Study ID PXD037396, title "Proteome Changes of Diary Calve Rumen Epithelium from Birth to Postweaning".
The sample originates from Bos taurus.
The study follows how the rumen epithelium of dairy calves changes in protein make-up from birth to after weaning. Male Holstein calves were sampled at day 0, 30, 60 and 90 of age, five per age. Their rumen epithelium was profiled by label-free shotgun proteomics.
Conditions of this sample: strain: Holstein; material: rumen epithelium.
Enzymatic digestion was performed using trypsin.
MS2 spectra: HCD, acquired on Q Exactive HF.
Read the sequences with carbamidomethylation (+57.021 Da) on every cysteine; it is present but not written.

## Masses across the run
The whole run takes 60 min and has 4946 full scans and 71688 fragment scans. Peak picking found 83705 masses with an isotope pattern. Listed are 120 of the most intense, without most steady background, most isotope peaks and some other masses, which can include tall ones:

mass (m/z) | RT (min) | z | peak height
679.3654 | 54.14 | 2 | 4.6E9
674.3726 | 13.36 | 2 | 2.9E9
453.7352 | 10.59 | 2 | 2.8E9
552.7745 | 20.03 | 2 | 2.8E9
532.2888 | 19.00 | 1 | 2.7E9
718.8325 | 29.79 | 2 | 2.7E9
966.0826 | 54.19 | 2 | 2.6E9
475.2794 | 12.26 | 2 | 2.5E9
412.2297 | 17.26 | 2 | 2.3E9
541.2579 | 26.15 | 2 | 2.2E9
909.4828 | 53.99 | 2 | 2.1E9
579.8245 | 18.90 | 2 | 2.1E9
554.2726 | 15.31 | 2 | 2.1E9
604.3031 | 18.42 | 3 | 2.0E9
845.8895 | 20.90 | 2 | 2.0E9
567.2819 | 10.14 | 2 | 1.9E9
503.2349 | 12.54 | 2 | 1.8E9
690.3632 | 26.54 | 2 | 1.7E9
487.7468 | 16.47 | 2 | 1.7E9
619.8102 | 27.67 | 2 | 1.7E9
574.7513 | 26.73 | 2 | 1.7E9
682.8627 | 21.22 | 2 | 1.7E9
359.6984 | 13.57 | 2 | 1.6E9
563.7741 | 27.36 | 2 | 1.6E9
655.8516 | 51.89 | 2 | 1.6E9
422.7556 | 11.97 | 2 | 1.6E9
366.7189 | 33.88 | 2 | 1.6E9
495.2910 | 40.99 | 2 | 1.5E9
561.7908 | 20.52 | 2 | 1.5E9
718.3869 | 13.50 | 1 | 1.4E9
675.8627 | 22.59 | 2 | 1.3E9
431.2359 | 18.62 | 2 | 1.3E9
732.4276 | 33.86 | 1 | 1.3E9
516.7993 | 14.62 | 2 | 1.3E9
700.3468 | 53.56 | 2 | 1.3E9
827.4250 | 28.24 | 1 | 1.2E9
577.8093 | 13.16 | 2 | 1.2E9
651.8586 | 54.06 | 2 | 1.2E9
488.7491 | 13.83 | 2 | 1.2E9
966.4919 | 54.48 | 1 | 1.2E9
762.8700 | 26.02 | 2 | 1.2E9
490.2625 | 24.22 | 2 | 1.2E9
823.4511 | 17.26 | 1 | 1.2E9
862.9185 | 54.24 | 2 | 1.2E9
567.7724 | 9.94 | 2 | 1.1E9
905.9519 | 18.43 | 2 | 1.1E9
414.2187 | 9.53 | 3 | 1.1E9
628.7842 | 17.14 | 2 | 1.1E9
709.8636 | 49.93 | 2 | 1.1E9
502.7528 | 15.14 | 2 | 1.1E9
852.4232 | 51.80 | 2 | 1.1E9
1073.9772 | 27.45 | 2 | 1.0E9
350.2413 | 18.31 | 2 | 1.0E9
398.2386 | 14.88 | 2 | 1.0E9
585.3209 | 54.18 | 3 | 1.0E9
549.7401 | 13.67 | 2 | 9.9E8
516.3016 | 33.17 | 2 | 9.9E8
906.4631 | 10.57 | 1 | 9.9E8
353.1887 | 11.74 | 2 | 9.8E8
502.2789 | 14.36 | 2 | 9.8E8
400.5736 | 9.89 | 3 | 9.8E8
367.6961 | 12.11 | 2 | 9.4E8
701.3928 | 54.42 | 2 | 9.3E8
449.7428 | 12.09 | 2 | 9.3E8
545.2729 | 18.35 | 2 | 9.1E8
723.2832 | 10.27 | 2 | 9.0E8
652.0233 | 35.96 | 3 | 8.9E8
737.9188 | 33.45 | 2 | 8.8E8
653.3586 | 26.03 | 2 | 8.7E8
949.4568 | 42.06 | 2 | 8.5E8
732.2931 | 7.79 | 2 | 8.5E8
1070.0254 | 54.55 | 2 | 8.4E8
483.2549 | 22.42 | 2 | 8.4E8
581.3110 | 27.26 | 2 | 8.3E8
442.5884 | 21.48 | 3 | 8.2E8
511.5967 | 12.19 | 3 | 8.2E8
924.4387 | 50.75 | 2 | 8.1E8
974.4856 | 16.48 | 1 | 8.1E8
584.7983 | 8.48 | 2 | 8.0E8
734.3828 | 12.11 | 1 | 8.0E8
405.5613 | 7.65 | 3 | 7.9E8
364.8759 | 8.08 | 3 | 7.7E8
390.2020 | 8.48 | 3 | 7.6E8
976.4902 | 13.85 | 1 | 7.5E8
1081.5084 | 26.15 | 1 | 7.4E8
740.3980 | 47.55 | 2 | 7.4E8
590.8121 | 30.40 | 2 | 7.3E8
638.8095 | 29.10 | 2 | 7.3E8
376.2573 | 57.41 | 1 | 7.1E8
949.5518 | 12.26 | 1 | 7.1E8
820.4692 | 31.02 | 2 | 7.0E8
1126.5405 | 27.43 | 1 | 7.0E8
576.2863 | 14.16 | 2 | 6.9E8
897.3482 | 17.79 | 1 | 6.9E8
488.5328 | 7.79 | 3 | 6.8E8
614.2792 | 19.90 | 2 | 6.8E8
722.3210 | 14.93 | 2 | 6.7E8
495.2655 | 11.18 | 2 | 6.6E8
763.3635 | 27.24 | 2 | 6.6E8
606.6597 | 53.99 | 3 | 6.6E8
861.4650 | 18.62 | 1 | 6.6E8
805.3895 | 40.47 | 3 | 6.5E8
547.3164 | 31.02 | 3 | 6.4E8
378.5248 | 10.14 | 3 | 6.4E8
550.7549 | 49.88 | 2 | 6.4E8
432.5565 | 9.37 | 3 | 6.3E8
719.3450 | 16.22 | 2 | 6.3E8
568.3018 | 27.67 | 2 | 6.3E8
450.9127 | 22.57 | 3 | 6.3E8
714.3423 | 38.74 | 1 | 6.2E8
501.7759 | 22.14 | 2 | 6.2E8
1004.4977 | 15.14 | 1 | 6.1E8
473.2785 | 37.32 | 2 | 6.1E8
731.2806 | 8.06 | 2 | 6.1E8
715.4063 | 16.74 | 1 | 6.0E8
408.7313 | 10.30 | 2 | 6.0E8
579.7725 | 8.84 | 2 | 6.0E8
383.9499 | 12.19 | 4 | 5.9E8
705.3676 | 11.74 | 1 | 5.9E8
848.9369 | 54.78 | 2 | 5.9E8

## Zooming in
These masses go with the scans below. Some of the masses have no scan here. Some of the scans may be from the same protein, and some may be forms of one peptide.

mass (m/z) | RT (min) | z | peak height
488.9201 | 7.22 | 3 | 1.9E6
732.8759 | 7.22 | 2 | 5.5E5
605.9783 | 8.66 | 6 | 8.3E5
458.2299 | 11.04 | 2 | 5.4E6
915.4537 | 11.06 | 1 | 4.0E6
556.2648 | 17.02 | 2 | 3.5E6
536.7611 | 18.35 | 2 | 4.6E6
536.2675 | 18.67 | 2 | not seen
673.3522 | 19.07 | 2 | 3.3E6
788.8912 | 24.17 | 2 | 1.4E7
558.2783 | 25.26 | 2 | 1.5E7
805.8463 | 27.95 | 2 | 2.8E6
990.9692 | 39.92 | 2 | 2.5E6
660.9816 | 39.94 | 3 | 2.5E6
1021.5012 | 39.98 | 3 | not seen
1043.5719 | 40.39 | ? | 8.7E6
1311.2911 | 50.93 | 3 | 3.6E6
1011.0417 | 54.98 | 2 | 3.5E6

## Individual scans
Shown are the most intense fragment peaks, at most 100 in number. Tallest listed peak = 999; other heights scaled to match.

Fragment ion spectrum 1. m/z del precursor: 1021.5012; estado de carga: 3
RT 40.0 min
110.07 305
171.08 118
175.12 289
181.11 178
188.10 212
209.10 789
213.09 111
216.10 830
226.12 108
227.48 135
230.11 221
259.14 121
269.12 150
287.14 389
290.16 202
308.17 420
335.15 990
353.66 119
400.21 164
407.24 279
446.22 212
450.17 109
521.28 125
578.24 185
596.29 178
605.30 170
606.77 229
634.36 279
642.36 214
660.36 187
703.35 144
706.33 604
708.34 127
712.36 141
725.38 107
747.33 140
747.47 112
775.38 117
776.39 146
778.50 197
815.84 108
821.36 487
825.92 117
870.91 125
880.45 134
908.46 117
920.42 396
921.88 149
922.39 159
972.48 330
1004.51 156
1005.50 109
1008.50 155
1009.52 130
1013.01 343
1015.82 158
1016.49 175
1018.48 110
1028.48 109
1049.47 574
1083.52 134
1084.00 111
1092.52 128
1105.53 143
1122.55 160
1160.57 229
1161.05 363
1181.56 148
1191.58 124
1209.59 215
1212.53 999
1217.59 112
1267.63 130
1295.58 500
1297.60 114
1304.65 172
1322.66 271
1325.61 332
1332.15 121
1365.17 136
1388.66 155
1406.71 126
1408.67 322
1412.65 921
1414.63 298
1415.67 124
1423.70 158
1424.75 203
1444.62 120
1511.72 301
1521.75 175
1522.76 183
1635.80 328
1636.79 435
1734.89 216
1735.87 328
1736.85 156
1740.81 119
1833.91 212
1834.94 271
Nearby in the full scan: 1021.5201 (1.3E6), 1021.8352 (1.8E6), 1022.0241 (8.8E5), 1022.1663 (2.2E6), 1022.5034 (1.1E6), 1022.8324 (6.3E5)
What it could be:
1. NTALETLHQNSITQVSIYEVDKQDCR (almost certain)
From: Actin-related protein 2/3 complex subunit 1A (ARPC1A, Q1JP79)
Ions assigned: {"175.12": "y1", "335.15": "y2", "450.17": "y3", "578.24": "y4", "706.33": "y5", "353.66": "y5^2+", "821.36": "y6", "920.42": "y7", "1049.47": "y8", "1212.53": "y9", "606.77": "y9^2+", "1325.61": "y10", "1412.65": "y11", "1511.72": "y12", "1740.81": "y14", "870.91": "y14^2+", "1160.57": "y19^2+", "1267.63": "y21^2+", "1332.15": "y22^2+", "1388.66": "y23^2+", "216.10": "b2", "287.14": "b3", "400.21": "b4", "880.45": "b8", "1008.50": "b9", "1122.55": "b10", "1209.59": "b11", "605.30": "b11^2+", "1322.66": "b12", "1423.70": "b13", "712.36": "b13^2+", "776.39": "b14^2+", "825.92": "b15^2+", "1083.52": "y18-NH3^2+", "1415.67": "y24-NH3^2+", "269.12": "b3-H2O", "725.38": "b7-H2O", "1105.53": "b10-NH3", "1191.58": "b11-H2O", "596.29": "b11-H2O^2+", "1304.65": "b12-H2O", "1406.71": "b13-NH3", "703.35": "b13-H2O^2+", "1833.91": "b17-NH3", "188.10": "a2", "259.14": "a3", "1015.82": "prec-NH3^3+", "230.11": "int TQ", "110.07": "immonium H"}

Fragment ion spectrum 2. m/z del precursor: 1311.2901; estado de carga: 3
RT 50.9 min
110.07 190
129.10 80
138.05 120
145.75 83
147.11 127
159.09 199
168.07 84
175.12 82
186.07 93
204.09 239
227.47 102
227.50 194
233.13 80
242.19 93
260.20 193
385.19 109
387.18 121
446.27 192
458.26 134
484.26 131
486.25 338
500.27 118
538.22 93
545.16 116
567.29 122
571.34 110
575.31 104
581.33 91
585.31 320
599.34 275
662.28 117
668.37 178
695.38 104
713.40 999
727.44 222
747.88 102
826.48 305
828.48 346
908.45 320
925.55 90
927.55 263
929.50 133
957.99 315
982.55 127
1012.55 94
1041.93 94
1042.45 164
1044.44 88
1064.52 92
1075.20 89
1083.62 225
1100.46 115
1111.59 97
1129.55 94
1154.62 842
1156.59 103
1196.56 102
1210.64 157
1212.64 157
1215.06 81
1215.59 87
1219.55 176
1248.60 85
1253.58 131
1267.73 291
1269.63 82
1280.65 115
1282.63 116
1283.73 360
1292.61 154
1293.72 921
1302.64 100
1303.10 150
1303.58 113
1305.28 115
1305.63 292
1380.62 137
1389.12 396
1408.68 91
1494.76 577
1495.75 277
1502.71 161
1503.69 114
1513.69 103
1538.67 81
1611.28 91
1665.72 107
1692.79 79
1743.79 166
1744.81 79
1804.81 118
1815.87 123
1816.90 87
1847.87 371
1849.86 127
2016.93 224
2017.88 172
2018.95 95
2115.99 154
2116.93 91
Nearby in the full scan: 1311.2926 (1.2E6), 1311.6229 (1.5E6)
What it could be:
1. ATPYN(+0.98)YPVPLRDDGNMPDVPSHPQDPQGPSLEWLK (more likely than not)
2. ATPYNYPVPLRDDGNMPDVPSHPQDPQGPSLEWLK as its M+1 isotope (less likely)
From: NADH dehydrogenase [ubiquinone] 1 alpha subcomplex subunit 3 (A0AAF6YRD4)
Ions assigned (first sequence): {"147.11": "y1", "260.20": "y2", "446.27": "y3", "575.31": "y4", "929.50": "y8", "1154.62": "y10", "1269.63": "y11", "1494.76": "y13", "747.88": "y13^2+", "1815.87": "y16", "908.45": "y16^2+", "957.99": "y17^2+", "1129.55": "y20^2+", "1215.06": "y22^2+", "1611.28": "y29^2+", "1692.79": "y30^2+", "1503.69": "b13", "2017.88": "b18", "2116.93": "b19", "1219.55": "b22^2+", "1743.79": "b32^2+", "129.10": "y1-H2O", "242.19": "y2-H2O", "1380.62": "b25-H2O^2+", "1305.28": "prec-H2O^3+", "1305.63": "prec-NH3^3+", "662.28": "int PSHPQD", "110.07": "immonium H", "159.09": "immonium W"}

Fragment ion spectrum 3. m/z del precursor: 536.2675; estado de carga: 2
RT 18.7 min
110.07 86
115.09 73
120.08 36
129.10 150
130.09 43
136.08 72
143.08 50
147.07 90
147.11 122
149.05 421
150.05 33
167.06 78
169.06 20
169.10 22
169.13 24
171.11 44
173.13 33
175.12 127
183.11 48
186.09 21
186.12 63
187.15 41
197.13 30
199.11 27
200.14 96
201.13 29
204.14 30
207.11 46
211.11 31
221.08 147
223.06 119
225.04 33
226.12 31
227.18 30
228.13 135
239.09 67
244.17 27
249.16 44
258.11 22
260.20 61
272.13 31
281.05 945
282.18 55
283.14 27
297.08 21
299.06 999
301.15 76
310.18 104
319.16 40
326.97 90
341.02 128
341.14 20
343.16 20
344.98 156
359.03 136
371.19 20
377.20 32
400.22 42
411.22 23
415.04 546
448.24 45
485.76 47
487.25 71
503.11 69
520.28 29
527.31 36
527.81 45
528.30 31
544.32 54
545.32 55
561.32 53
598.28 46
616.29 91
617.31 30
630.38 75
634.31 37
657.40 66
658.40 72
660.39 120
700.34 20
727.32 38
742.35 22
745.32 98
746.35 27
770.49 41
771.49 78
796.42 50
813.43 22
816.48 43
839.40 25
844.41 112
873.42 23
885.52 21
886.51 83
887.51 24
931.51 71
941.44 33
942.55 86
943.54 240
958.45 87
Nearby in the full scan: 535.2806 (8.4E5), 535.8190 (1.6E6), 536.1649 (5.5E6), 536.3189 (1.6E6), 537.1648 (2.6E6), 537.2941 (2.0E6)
What it could be: unknown

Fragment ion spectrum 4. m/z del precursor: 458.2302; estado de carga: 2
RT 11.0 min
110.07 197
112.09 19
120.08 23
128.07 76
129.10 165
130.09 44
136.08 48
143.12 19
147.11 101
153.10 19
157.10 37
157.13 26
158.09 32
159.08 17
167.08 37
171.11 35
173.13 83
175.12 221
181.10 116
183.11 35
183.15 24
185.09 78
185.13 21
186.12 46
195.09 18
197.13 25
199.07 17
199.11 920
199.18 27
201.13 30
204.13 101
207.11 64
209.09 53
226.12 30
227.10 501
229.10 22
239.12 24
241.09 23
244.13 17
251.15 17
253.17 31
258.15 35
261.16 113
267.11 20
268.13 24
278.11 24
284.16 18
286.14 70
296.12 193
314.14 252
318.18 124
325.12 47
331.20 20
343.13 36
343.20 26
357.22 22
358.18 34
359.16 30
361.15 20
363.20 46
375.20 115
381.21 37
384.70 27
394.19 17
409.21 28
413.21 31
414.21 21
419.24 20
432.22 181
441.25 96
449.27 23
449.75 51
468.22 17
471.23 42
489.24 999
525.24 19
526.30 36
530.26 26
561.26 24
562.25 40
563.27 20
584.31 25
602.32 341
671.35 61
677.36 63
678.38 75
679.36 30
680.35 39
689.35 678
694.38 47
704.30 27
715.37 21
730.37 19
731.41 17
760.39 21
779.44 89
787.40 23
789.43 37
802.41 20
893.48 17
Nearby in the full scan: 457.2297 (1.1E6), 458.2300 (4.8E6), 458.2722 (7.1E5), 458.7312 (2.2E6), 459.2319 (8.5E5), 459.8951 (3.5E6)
What it could be:
1. (+26.02)-EASLGGGGGGK (highly likely)
From: KRT15 protein (KRT15, Q17QL7)
Ions assigned: {"147.11": "y1", "204.13": "y2", "261.16": "y3", "318.18": "y4", "375.20": "y5", "432.22": "y6", "489.24": "y7", "602.32": "y8", "689.35": "y9", "760.39": "y10", "227.10": "b2", "314.14": "b3", "129.10": "y1-H2O", "130.09": "y1-NH3", "186.12": "y2-H2O", "244.13": "y3-NH3", "671.35": "y9-H2O", "209.09": "b2-H2O", "296.12": "b3-H2O", "409.21": "b4-H2O", "128.07": "a1", "199.11": "a2", "143.12": "int LG-CO", "159.08": "int AS", "171.11": "int LG", "173.13": "int SL-CO", "183.11": "int SL-H2O", "201.13": "int SL"}

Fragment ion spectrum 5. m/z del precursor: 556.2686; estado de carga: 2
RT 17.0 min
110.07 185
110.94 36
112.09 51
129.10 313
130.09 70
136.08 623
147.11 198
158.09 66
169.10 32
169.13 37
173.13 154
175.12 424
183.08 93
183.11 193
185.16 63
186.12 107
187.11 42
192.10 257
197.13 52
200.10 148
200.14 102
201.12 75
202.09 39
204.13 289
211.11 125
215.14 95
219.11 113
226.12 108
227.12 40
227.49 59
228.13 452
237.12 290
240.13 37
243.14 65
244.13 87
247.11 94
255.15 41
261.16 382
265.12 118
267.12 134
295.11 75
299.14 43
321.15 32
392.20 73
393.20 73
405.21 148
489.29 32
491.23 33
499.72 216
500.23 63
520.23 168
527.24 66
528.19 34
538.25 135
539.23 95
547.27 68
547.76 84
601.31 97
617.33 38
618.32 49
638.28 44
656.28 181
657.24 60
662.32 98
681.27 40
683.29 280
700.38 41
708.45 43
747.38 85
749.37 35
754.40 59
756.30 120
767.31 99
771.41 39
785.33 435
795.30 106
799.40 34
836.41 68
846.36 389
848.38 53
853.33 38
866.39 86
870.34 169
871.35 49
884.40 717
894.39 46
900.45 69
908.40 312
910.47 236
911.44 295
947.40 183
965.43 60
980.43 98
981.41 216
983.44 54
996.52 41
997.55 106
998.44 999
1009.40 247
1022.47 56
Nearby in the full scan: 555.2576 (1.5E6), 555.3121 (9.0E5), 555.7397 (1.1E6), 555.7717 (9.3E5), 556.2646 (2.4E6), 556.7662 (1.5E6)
What it could be:
1. INVEESVDGK and a sodium ion in place of a proton (+21.982 Da), position not fixed by the fragments (highly likely)
From: KRT15 protein (KRT15, Q17QL7)
Ions assigned: {"147.11": "y1", "204.13": "y2", "527.24": "y5", "656.28": "y6", "785.33": "y7", "884.40": "y8", "998.44": "y9", "499.72": "y9^2+", "228.13": "b2", "908.40": "b8", "965.43": "b9", "129.10": "y1-H2O", "130.09": "y1-NH3", "186.12": "y2-H2O", "187.11": "y2-NH3", "638.28": "y6-H2O", "767.31": "y7-H2O", "866.39": "y8-H2O", "980.43": "y9-H2O", "981.41": "y9-NH3", "211.11": "b2-NH3", "947.40": "b9-H2O", "200.14": "a2", "547.27": "prec-H2O^2+"}

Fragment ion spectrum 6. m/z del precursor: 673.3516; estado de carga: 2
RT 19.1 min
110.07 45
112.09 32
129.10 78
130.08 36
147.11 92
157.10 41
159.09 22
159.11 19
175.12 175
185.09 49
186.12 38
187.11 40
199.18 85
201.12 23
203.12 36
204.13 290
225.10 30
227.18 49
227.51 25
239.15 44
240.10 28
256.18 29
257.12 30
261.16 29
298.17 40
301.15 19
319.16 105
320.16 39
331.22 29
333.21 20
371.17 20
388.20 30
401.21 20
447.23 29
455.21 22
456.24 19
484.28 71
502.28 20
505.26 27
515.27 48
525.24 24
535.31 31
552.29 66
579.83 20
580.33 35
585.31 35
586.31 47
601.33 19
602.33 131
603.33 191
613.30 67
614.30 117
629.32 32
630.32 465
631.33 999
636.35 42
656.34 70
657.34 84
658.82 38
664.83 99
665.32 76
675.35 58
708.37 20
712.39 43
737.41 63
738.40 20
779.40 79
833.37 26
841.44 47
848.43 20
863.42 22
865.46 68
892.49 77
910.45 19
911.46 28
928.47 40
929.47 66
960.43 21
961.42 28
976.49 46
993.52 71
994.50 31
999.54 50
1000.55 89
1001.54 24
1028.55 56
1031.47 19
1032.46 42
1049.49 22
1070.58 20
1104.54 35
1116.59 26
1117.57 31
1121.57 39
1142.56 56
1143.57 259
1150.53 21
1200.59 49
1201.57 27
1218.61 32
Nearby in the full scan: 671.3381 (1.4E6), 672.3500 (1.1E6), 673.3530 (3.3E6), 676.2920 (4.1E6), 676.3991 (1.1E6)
Against scan 5, this peptide measures about 234.17 Da heavier. Shared peaks include scan 5's y1 and y2. Shifted by that mass: that scan's b8 to 1142.56 (b10 here).
What it could be:
1. VRIN(+0.98)VEESVDGK (almost certain)
From: KRT15 protein (KRT15, Q17QL7)
Ions assigned: {"147.11": "y1", "204.13": "y2", "319.16": "y3", "505.26": "y5", "256.18": "b2", "484.28": "b4", "712.39": "b6", "841.44": "b7", "928.47": "b8", "1142.56": "b10", "129.10": "y1-H2O", "130.08": "y1-NH3", "186.12": "y2-H2O", "187.11": "y2-NH3", "301.15": "y3-H2O", "401.21": "y4-NH3", "960.43": "y9-NH3", "239.15": "b2-NH3", "910.45": "b8-H2O", "911.46": "b8-NH3", "664.83": "prec-NH3^2+", "112.09": "immonium R-NH3"}

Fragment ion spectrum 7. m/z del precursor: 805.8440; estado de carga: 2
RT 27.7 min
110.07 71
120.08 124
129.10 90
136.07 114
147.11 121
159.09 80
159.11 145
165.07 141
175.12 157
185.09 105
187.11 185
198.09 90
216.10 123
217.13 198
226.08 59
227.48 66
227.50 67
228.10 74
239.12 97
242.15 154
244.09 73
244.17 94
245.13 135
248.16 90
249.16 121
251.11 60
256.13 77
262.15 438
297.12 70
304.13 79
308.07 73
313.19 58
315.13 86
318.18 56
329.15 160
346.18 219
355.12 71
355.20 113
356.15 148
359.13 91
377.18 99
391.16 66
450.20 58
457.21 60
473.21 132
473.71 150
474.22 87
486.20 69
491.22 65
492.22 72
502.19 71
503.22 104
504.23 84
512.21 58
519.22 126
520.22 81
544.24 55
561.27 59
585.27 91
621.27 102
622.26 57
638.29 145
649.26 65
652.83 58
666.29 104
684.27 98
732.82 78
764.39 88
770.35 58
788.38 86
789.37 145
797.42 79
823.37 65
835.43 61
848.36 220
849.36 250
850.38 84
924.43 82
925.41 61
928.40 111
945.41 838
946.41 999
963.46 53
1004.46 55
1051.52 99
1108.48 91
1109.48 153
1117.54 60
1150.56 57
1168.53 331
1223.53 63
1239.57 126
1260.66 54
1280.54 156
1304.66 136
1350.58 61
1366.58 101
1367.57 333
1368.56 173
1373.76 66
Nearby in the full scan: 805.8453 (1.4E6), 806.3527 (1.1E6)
What it could be:
1. FPSGNYPPCVDDSR (almost certain)
From: Glutathione S-transferase LANCL1 (LANCL1, F1MVX2)
Ions assigned: {"175.12": "y1", "262.15": "y2", "377.18": "y3", "848.36": "y7", "945.41": "y8", "473.21": "y8^2+", "1108.48": "y9", "1366.58": "y12", "245.13": "b2", "503.22": "b5", "666.29": "b6", "486.20": "b5-NH3", "649.26": "b6-NH3", "217.13": "a2", "638.29": "a6", "356.15": "int PSGN", "519.22": "int PSGNY", "120.08": "immonium F", "136.07": "immonium Y", "473.71": "y8^2+ 13C", "946.41": "y8 13C"}

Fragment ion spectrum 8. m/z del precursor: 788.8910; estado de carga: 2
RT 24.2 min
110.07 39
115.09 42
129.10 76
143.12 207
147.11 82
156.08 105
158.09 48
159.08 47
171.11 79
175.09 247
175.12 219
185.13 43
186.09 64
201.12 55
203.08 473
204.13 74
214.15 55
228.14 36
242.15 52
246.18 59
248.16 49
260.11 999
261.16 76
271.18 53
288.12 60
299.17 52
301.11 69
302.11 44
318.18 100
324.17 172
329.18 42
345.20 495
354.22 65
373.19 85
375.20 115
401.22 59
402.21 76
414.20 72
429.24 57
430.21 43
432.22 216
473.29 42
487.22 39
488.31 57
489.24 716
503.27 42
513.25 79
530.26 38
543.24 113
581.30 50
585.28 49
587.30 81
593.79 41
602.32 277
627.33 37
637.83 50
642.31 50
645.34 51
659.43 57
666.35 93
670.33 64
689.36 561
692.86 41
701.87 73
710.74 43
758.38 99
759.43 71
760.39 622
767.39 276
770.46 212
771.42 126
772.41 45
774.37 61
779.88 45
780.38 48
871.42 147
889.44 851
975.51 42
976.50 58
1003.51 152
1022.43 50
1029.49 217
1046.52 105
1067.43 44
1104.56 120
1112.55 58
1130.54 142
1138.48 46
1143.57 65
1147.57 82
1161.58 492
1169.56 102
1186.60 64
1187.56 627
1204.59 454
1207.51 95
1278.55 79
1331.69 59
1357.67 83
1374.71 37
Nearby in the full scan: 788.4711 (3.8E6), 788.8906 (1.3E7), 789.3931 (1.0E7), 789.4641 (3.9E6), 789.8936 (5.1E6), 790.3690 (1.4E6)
Relative to scan 4, the neutral mass is about 661.32 Da heavier. Shared peaks include that scan's y3, y4, y5, y6, y7, y8, y9 and y10.
What it could be:
1. MAGIGTR(+0.98)EASLGGGGGGK (highly likely)
From: KRT15 protein (KRT15, Q17QL7)
Ions assigned: {"147.11": "y1", "204.13": "y2", "261.16": "y3", "318.18": "y4", "375.20": "y5", "432.22": "y6", "489.24": "y7", "602.32": "y8", "689.36": "y9", "760.39": "y10", "889.44": "y11", "1046.52": "y12", "1147.57": "y13", "1204.59": "y14", "1374.71": "y16", "203.08": "b2", "260.11": "b3", "373.19": "b4", "430.21": "b5", "129.10": "y1-H2O", "871.42": "y11-H2O", "1029.49": "y12-NH3", "1130.54": "y13-NH3", "1187.56": "y14-NH3", "593.79": "y14-H2O^2+", "1357.67": "y16-NH3", "513.25": "b6-H2O", "670.33": "b7-H2O", "175.09": "a2", "345.20": "a4", "402.21": "a5", "779.88": "prec-H2O^2+", "780.38": "prec-NH3^2+", "143.12": "int GI-CO", "159.08": "int GT", "171.11": "int GI", "201.12": "int SL", "288.12": "int EAS", "299.17": "int AGIG", "329.18": "int GIGT"}

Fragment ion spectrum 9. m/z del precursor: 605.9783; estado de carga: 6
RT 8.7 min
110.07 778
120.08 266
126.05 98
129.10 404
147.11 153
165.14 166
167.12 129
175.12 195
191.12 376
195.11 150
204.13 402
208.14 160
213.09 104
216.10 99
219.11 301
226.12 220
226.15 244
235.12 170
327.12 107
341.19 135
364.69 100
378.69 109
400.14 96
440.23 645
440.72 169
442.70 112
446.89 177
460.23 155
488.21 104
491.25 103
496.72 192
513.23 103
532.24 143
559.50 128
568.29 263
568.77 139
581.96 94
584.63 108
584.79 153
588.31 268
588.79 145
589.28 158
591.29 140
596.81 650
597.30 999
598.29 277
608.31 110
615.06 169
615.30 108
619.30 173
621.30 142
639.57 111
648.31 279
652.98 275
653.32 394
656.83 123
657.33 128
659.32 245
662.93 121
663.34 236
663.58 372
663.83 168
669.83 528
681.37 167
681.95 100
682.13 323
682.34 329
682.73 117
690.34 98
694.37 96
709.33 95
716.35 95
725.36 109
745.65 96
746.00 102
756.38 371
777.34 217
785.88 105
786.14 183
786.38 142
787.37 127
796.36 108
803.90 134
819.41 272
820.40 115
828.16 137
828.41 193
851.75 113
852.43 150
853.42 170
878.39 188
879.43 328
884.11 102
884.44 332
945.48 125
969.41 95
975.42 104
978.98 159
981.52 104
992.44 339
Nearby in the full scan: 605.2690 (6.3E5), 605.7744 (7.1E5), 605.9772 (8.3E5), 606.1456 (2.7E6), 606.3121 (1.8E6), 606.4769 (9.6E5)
What it could be:
1. KPPPAPQQHPPPPAPHPQQQHPPQHPQNQAHGK (highly likely)
From: Cytoskeleton associated protein 4 (CKAP4, F1ME65)
Ions assigned: {"147.11": "y1", "204.13": "y2", "341.19": "y3", "879.43": "y8", "440.23": "y8^2+", "621.30": "y11^2+", "669.83": "y12^2+", "446.89": "y12^3+", "978.98": "y17^2+", "652.98": "y17^3+", "819.41": "y22^3+", "851.75": "y23^3+", "884.11": "y24^3+", "584.63": "y32^6+", "226.15": "b2", "981.52": "b9", "588.31": "b11^2+", "129.10": "y1-H2O", "208.14": "b2-H2O", "659.32": "int PAPQQH", "110.07": "immonium H", "584.79": "y32^6+ 13C", "653.32": "y17^3+ 13C"}

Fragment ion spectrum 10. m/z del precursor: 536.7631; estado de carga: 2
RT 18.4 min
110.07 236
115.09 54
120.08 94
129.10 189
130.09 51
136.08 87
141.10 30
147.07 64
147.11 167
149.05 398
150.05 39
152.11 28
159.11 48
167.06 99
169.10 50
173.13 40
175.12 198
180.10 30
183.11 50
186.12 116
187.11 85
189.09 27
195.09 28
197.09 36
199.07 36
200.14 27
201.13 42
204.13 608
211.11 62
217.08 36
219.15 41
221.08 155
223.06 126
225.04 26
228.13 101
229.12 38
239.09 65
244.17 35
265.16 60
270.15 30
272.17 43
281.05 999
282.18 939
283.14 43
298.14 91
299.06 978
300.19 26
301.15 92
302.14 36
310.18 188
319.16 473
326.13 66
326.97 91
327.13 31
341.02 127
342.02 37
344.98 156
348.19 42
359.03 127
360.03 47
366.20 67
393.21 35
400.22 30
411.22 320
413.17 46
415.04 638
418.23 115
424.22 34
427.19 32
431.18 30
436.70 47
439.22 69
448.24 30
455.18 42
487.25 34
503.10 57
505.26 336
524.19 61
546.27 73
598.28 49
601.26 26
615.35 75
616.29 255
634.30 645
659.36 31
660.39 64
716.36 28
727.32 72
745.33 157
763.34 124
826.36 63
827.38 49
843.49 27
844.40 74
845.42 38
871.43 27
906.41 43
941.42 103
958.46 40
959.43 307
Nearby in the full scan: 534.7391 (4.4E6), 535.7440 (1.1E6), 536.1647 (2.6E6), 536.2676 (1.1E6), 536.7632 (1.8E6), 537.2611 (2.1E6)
Compared with scan 5, the neutral mass is about 39.01 Da lighter. Recurring here: scan 5's y1 and y2. Moved by the same mass: scan 5's y9 to 959.43.
What it could be:
1. IN(-17.03)VEESVDGK (about even)
From: KRT15 protein (KRT15, Q17QL7), if the peptide is right
Ions assigned: {"147.11": "y1", "204.13": "y2", "319.16": "y3", "418.23": "y4", "505.26": "y5", "634.30": "y6", "763.34": "y7", "959.43": "y9", "211.11": "b2", "310.18": "b3", "439.22": "b4", "129.10": "y1-H2O", "130.09": "y1-NH3", "186.12": "y2-H2O", "187.11": "y2-NH3", "301.15": "y3-H2O", "302.14": "y3-NH3", "400.22": "y4-H2O", "487.25": "y5-H2O", "616.29": "y6-H2O", "745.33": "y7-H2O", "844.40": "y8-H2O", "941.42": "y9-H2O", "183.11": "a2", "282.18": "a3", "411.22": "a4", "326.13": "int N(-17.03)VE", "431.18": "int ESVD", "455.18": "int N(-17.03)VEE"}

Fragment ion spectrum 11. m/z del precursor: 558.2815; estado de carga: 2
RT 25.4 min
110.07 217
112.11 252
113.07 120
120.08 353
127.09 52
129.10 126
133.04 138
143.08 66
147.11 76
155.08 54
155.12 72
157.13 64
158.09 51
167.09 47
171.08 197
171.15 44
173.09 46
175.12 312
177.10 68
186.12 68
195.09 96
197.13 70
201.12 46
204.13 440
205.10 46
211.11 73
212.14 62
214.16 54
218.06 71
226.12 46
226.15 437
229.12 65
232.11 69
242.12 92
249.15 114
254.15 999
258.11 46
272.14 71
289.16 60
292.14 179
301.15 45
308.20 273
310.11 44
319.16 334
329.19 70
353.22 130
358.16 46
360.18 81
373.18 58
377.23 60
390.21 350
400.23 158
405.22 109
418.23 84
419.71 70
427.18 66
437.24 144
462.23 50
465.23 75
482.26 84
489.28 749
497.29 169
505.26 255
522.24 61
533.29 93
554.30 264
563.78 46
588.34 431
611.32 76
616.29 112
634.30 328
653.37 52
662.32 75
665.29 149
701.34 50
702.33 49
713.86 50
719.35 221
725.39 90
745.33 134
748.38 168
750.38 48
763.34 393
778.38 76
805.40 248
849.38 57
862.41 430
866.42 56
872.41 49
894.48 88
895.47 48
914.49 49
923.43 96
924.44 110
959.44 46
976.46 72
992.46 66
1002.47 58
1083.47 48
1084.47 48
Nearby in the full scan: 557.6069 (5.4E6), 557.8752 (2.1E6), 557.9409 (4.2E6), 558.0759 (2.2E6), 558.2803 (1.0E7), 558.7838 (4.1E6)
Relative to scan 6, the neutral mass is about 230.14 Da lighter. Shared peaks include that scan's y1, y2, y3 and y5. Moved by the same mass: that scan's b4 to 254.15 (b2 here), b6 to 482.26 (b4 here).
What it could be:
1. (+26.02)-INVEESVDGK (highly likely)
From: KRT15 protein (KRT15, Q17QL7)
Ions assigned: {"147.11": "y1", "204.13": "y2", "319.16": "y3", "418.23": "y4", "505.26": "y5", "634.30": "y6", "763.34": "y7", "862.41": "y8", "976.46": "y9", "254.15": "b2", "353.22": "b3", "482.26": "b4", "129.10": "y1-H2O", "186.12": "y2-H2O", "301.15": "y3-H2O", "616.29": "y6-H2O", "745.33": "y7-H2O", "959.44": "y9-NH3", "465.23": "b4-NH3", "112.11": "a1", "226.15": "a2", "358.16": "int VEE"}

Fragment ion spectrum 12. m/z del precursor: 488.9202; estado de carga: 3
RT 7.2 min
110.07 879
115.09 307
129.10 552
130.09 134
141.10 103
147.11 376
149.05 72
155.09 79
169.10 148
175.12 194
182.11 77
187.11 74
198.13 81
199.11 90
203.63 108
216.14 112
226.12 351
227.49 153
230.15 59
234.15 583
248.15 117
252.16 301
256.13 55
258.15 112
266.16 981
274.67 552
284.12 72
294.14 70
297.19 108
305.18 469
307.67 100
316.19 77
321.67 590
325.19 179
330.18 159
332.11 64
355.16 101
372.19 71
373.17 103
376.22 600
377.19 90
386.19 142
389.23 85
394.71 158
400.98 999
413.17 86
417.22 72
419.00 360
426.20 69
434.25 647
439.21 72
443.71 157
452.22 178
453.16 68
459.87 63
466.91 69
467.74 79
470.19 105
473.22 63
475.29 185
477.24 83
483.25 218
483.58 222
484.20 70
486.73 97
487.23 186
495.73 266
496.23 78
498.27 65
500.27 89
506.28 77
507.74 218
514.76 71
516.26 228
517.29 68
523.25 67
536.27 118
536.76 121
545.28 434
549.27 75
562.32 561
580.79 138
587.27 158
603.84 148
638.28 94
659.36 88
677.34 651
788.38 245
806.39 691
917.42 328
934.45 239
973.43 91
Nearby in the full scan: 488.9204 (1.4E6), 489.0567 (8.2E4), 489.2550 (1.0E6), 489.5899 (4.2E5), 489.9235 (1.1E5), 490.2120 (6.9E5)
What it could be:
1. HKPAPQEDSVAASK (almost certain)
From: Lipase maturation factor 2 (LMF2, A1L504)
Ions assigned: {"147.11": "y1", "234.15": "y2", "305.18": "y3", "376.22": "y4", "475.29": "y5", "562.32": "y6", "677.34": "y7", "806.39": "y8", "934.45": "y9", "467.74": "y9^2+", "516.26": "y10^2+", "266.16": "b2", "182.11": "b3^2+", "434.25": "b4", "659.36": "b6", "330.18": "b6^2+", "394.71": "b7^2+", "452.22": "b8^2+", "495.73": "b9^2+", "545.28": "b10^2+", "580.79": "b11^2+", "129.10": "y1-H2O", "130.09": "y1-NH3", "216.14": "y2-H2O", "788.38": "y8-H2O", "917.42": "y9-NH3", "507.74": "y10-NH3^2+", "248.15": "b2-H2O", "417.22": "b4-NH3", "321.67": "b6-NH3^2+", "386.19": "b7-NH3^2+", "443.71": "b8-NH3^2+", "973.43": "b9-NH3", "486.73": "b9-H2O^2+", "487.23": "b9-NH3^2+", "536.27": "b10-H2O^2+", "536.76": "b10-NH3^2+", "483.25": "prec-NH3^3+", "141.10": "int PA-CO", "169.10": "int PA", "187.11": "int SV", "198.13": "int PQ-CO", "226.12": "int PQ", "297.19": "int KPA", "332.11": "int EDS", "355.16": "int PQE", "373.17": "int DSVA", "426.20": "int APQE", "470.19": "int PQED", "638.28": "int PAPQED", "110.07": "immonium H", "483.58": "prec-NH3^3+ 13C"}

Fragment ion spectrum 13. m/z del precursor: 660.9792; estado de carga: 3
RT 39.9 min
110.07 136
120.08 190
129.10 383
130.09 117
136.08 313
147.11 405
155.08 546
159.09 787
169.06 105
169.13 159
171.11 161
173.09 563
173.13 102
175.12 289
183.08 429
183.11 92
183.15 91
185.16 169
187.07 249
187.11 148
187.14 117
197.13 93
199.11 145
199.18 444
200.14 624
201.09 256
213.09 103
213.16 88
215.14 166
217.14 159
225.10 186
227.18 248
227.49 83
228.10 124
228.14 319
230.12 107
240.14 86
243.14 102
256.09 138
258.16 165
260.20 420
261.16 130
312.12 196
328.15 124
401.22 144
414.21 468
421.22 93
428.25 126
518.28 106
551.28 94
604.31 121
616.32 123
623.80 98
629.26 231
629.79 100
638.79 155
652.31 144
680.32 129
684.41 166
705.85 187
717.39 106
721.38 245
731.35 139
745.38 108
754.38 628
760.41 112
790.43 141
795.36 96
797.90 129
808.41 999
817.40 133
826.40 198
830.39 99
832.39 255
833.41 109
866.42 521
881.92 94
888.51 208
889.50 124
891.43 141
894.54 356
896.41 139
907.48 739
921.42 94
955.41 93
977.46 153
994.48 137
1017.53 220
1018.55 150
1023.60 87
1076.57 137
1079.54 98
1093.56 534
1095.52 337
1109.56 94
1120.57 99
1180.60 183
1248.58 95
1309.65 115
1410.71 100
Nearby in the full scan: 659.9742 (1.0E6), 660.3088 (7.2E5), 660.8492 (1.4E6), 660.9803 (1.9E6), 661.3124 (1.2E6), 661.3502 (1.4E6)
What it could be:
1. EAEGSPTEYEKEIEELK (almost certain)
From: Nuclear autoantigenic sperm protein (NASP, Q2T9P4)
Ions assigned: {"147.11": "y1", "260.20": "y2", "518.28": "y4", "760.41": "y6", "888.51": "y7", "1017.53": "y8", "1180.60": "y9", "1309.65": "y10", "1410.71": "y11", "705.85": "y11^2+", "754.38": "y12^2+", "797.90": "y13^2+", "826.40": "y14^2+", "201.09": "b2", "129.10": "y1-H2O", "130.09": "y1-NH3", "745.38": "y12-H2O^2+", "817.40": "y14-H2O^2+", "881.92": "y15-H2O^2+", "183.08": "b2-H2O", "312.12": "b3-H2O", "173.09": "a2", "328.15": "int PTE", "136.08": "immonium Y"}

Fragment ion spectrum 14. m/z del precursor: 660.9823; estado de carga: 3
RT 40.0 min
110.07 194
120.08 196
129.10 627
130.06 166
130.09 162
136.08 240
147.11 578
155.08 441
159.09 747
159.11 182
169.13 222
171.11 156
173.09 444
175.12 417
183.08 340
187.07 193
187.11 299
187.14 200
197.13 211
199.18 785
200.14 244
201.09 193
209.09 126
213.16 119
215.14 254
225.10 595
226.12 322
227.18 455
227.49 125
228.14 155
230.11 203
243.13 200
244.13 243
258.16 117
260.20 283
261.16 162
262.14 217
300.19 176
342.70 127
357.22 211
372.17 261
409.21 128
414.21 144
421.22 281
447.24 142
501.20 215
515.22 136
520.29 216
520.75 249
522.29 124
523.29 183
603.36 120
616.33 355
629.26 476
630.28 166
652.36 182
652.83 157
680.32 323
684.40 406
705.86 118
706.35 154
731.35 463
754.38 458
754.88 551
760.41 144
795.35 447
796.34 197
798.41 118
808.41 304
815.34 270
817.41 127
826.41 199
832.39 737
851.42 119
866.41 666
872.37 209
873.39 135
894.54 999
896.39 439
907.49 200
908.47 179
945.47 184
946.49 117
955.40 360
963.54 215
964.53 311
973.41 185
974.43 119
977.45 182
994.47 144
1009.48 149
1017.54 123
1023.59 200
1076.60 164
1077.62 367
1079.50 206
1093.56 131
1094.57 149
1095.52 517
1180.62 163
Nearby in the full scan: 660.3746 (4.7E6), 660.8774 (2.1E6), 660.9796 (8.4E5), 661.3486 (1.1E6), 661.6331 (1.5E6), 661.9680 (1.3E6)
The same precursor as scan 13 and at about the same time. The peaks in common include scan 13's y1, y2, y6, y8, y9, y11^2+, y12^2+ and y14^2+.
What it could be:
1. EAEGSPTEYEKEIEELK (highly likely)
From: Nuclear autoantigenic sperm protein (NASP, Q2T9P4)
Ions assigned: {"147.11": "y1", "260.20": "y2", "760.41": "y6", "1017.54": "y8", "1180.62": "y9", "705.86": "y11^2+", "754.38": "y12^2+", "826.41": "y14^2+", "201.09": "b2", "129.10": "y1-H2O", "130.09": "y1-NH3", "817.41": "y14-H2O^2+", "183.08": "b2-H2O", "173.09": "a2", "136.08": "immonium Y", "754.88": "y12^2+ 13C"}
Probable co-eluting peptide: LLTQGFTNWNK/2 at m/z 661.35, with b2 227.18, y2 261.16, y3 447.24, y7 866.41, y8 994.47, y9 1095.52

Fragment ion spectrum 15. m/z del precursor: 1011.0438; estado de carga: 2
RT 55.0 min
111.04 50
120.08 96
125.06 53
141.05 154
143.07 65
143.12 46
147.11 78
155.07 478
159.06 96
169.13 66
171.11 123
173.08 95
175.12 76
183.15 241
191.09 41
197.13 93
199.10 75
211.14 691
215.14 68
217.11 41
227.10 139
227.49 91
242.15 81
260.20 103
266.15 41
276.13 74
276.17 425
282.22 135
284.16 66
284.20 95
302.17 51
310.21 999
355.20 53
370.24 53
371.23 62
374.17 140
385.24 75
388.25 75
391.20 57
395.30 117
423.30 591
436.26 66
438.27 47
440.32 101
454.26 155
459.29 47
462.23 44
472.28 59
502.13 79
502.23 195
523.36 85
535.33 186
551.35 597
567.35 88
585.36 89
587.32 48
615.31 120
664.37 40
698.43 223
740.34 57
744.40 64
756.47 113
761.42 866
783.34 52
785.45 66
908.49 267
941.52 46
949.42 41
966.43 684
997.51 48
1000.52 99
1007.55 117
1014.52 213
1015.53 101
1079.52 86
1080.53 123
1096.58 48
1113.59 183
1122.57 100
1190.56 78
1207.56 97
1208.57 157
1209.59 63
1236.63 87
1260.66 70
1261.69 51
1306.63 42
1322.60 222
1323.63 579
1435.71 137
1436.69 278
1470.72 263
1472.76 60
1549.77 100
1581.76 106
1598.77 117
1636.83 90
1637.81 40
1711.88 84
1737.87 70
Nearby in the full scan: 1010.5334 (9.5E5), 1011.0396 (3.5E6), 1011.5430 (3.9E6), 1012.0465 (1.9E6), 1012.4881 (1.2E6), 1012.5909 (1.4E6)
What it could be: unknown

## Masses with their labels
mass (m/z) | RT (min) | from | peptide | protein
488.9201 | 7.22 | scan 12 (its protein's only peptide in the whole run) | HKPAPQEDSVAASK | LMF2 (rests on one peptide)
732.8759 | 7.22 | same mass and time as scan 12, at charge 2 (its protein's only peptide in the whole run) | HKPAPQEDSVAASK | LMF2 (rests on one peptide)
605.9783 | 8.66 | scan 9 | KPPPAPQQHPPPPAPHPQQQHPPQHPQNQAHGK | CKAP4
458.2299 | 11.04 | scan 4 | (+26.02)-EASLGGGGGGK | KRT15
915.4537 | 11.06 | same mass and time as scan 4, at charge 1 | (+26.02)-EASLGGGGGGK | KRT15
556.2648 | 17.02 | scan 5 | INVEESVDGK, carrying a sodium ion in place of a proton (+21.982 Da) at an undetermined site | KRT15
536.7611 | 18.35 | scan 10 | IN(-17.03)VEESVDGK (uncertain) | KRT15, if the peptide is right
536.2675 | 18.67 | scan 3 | unassigned | -
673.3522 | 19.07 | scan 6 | VRIN(+0.98)VEESVDGK | KRT15
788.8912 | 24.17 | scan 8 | MAGIGTR(+0.98)EASLGGGGGGK | KRT15
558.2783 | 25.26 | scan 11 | (+26.02)-INVEESVDGK | KRT15
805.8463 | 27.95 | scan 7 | FPSGNYPPCVDDSR | LANCL1
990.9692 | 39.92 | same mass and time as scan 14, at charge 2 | EAEGSPTEYEKEIEELK | NASP
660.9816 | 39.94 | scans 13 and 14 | EAEGSPTEYEKEIEELK | NASP
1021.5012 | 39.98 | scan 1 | NTALETLHQNSITQVSIYEVDKQDCR | ARPC1A
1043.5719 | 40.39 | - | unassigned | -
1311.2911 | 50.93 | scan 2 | ATPYN(+0.98)YPVPLRDDGNMPDVPSHPQDPQGPSLEWLK (modification uncertain) | NADH dehydrogenase [ubiquinone] 1 alpha subcomplex subunit 3 (A0AAF6YRD4)
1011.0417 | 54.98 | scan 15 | unassigned | -

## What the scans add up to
- Scans 4, 5, 6, 8 and 11: 4 peptides of KRT15 protein (KRT15, Q17QL7). These scans cover residues 415-444 of its 453 residues. Scan 10 may belong here too.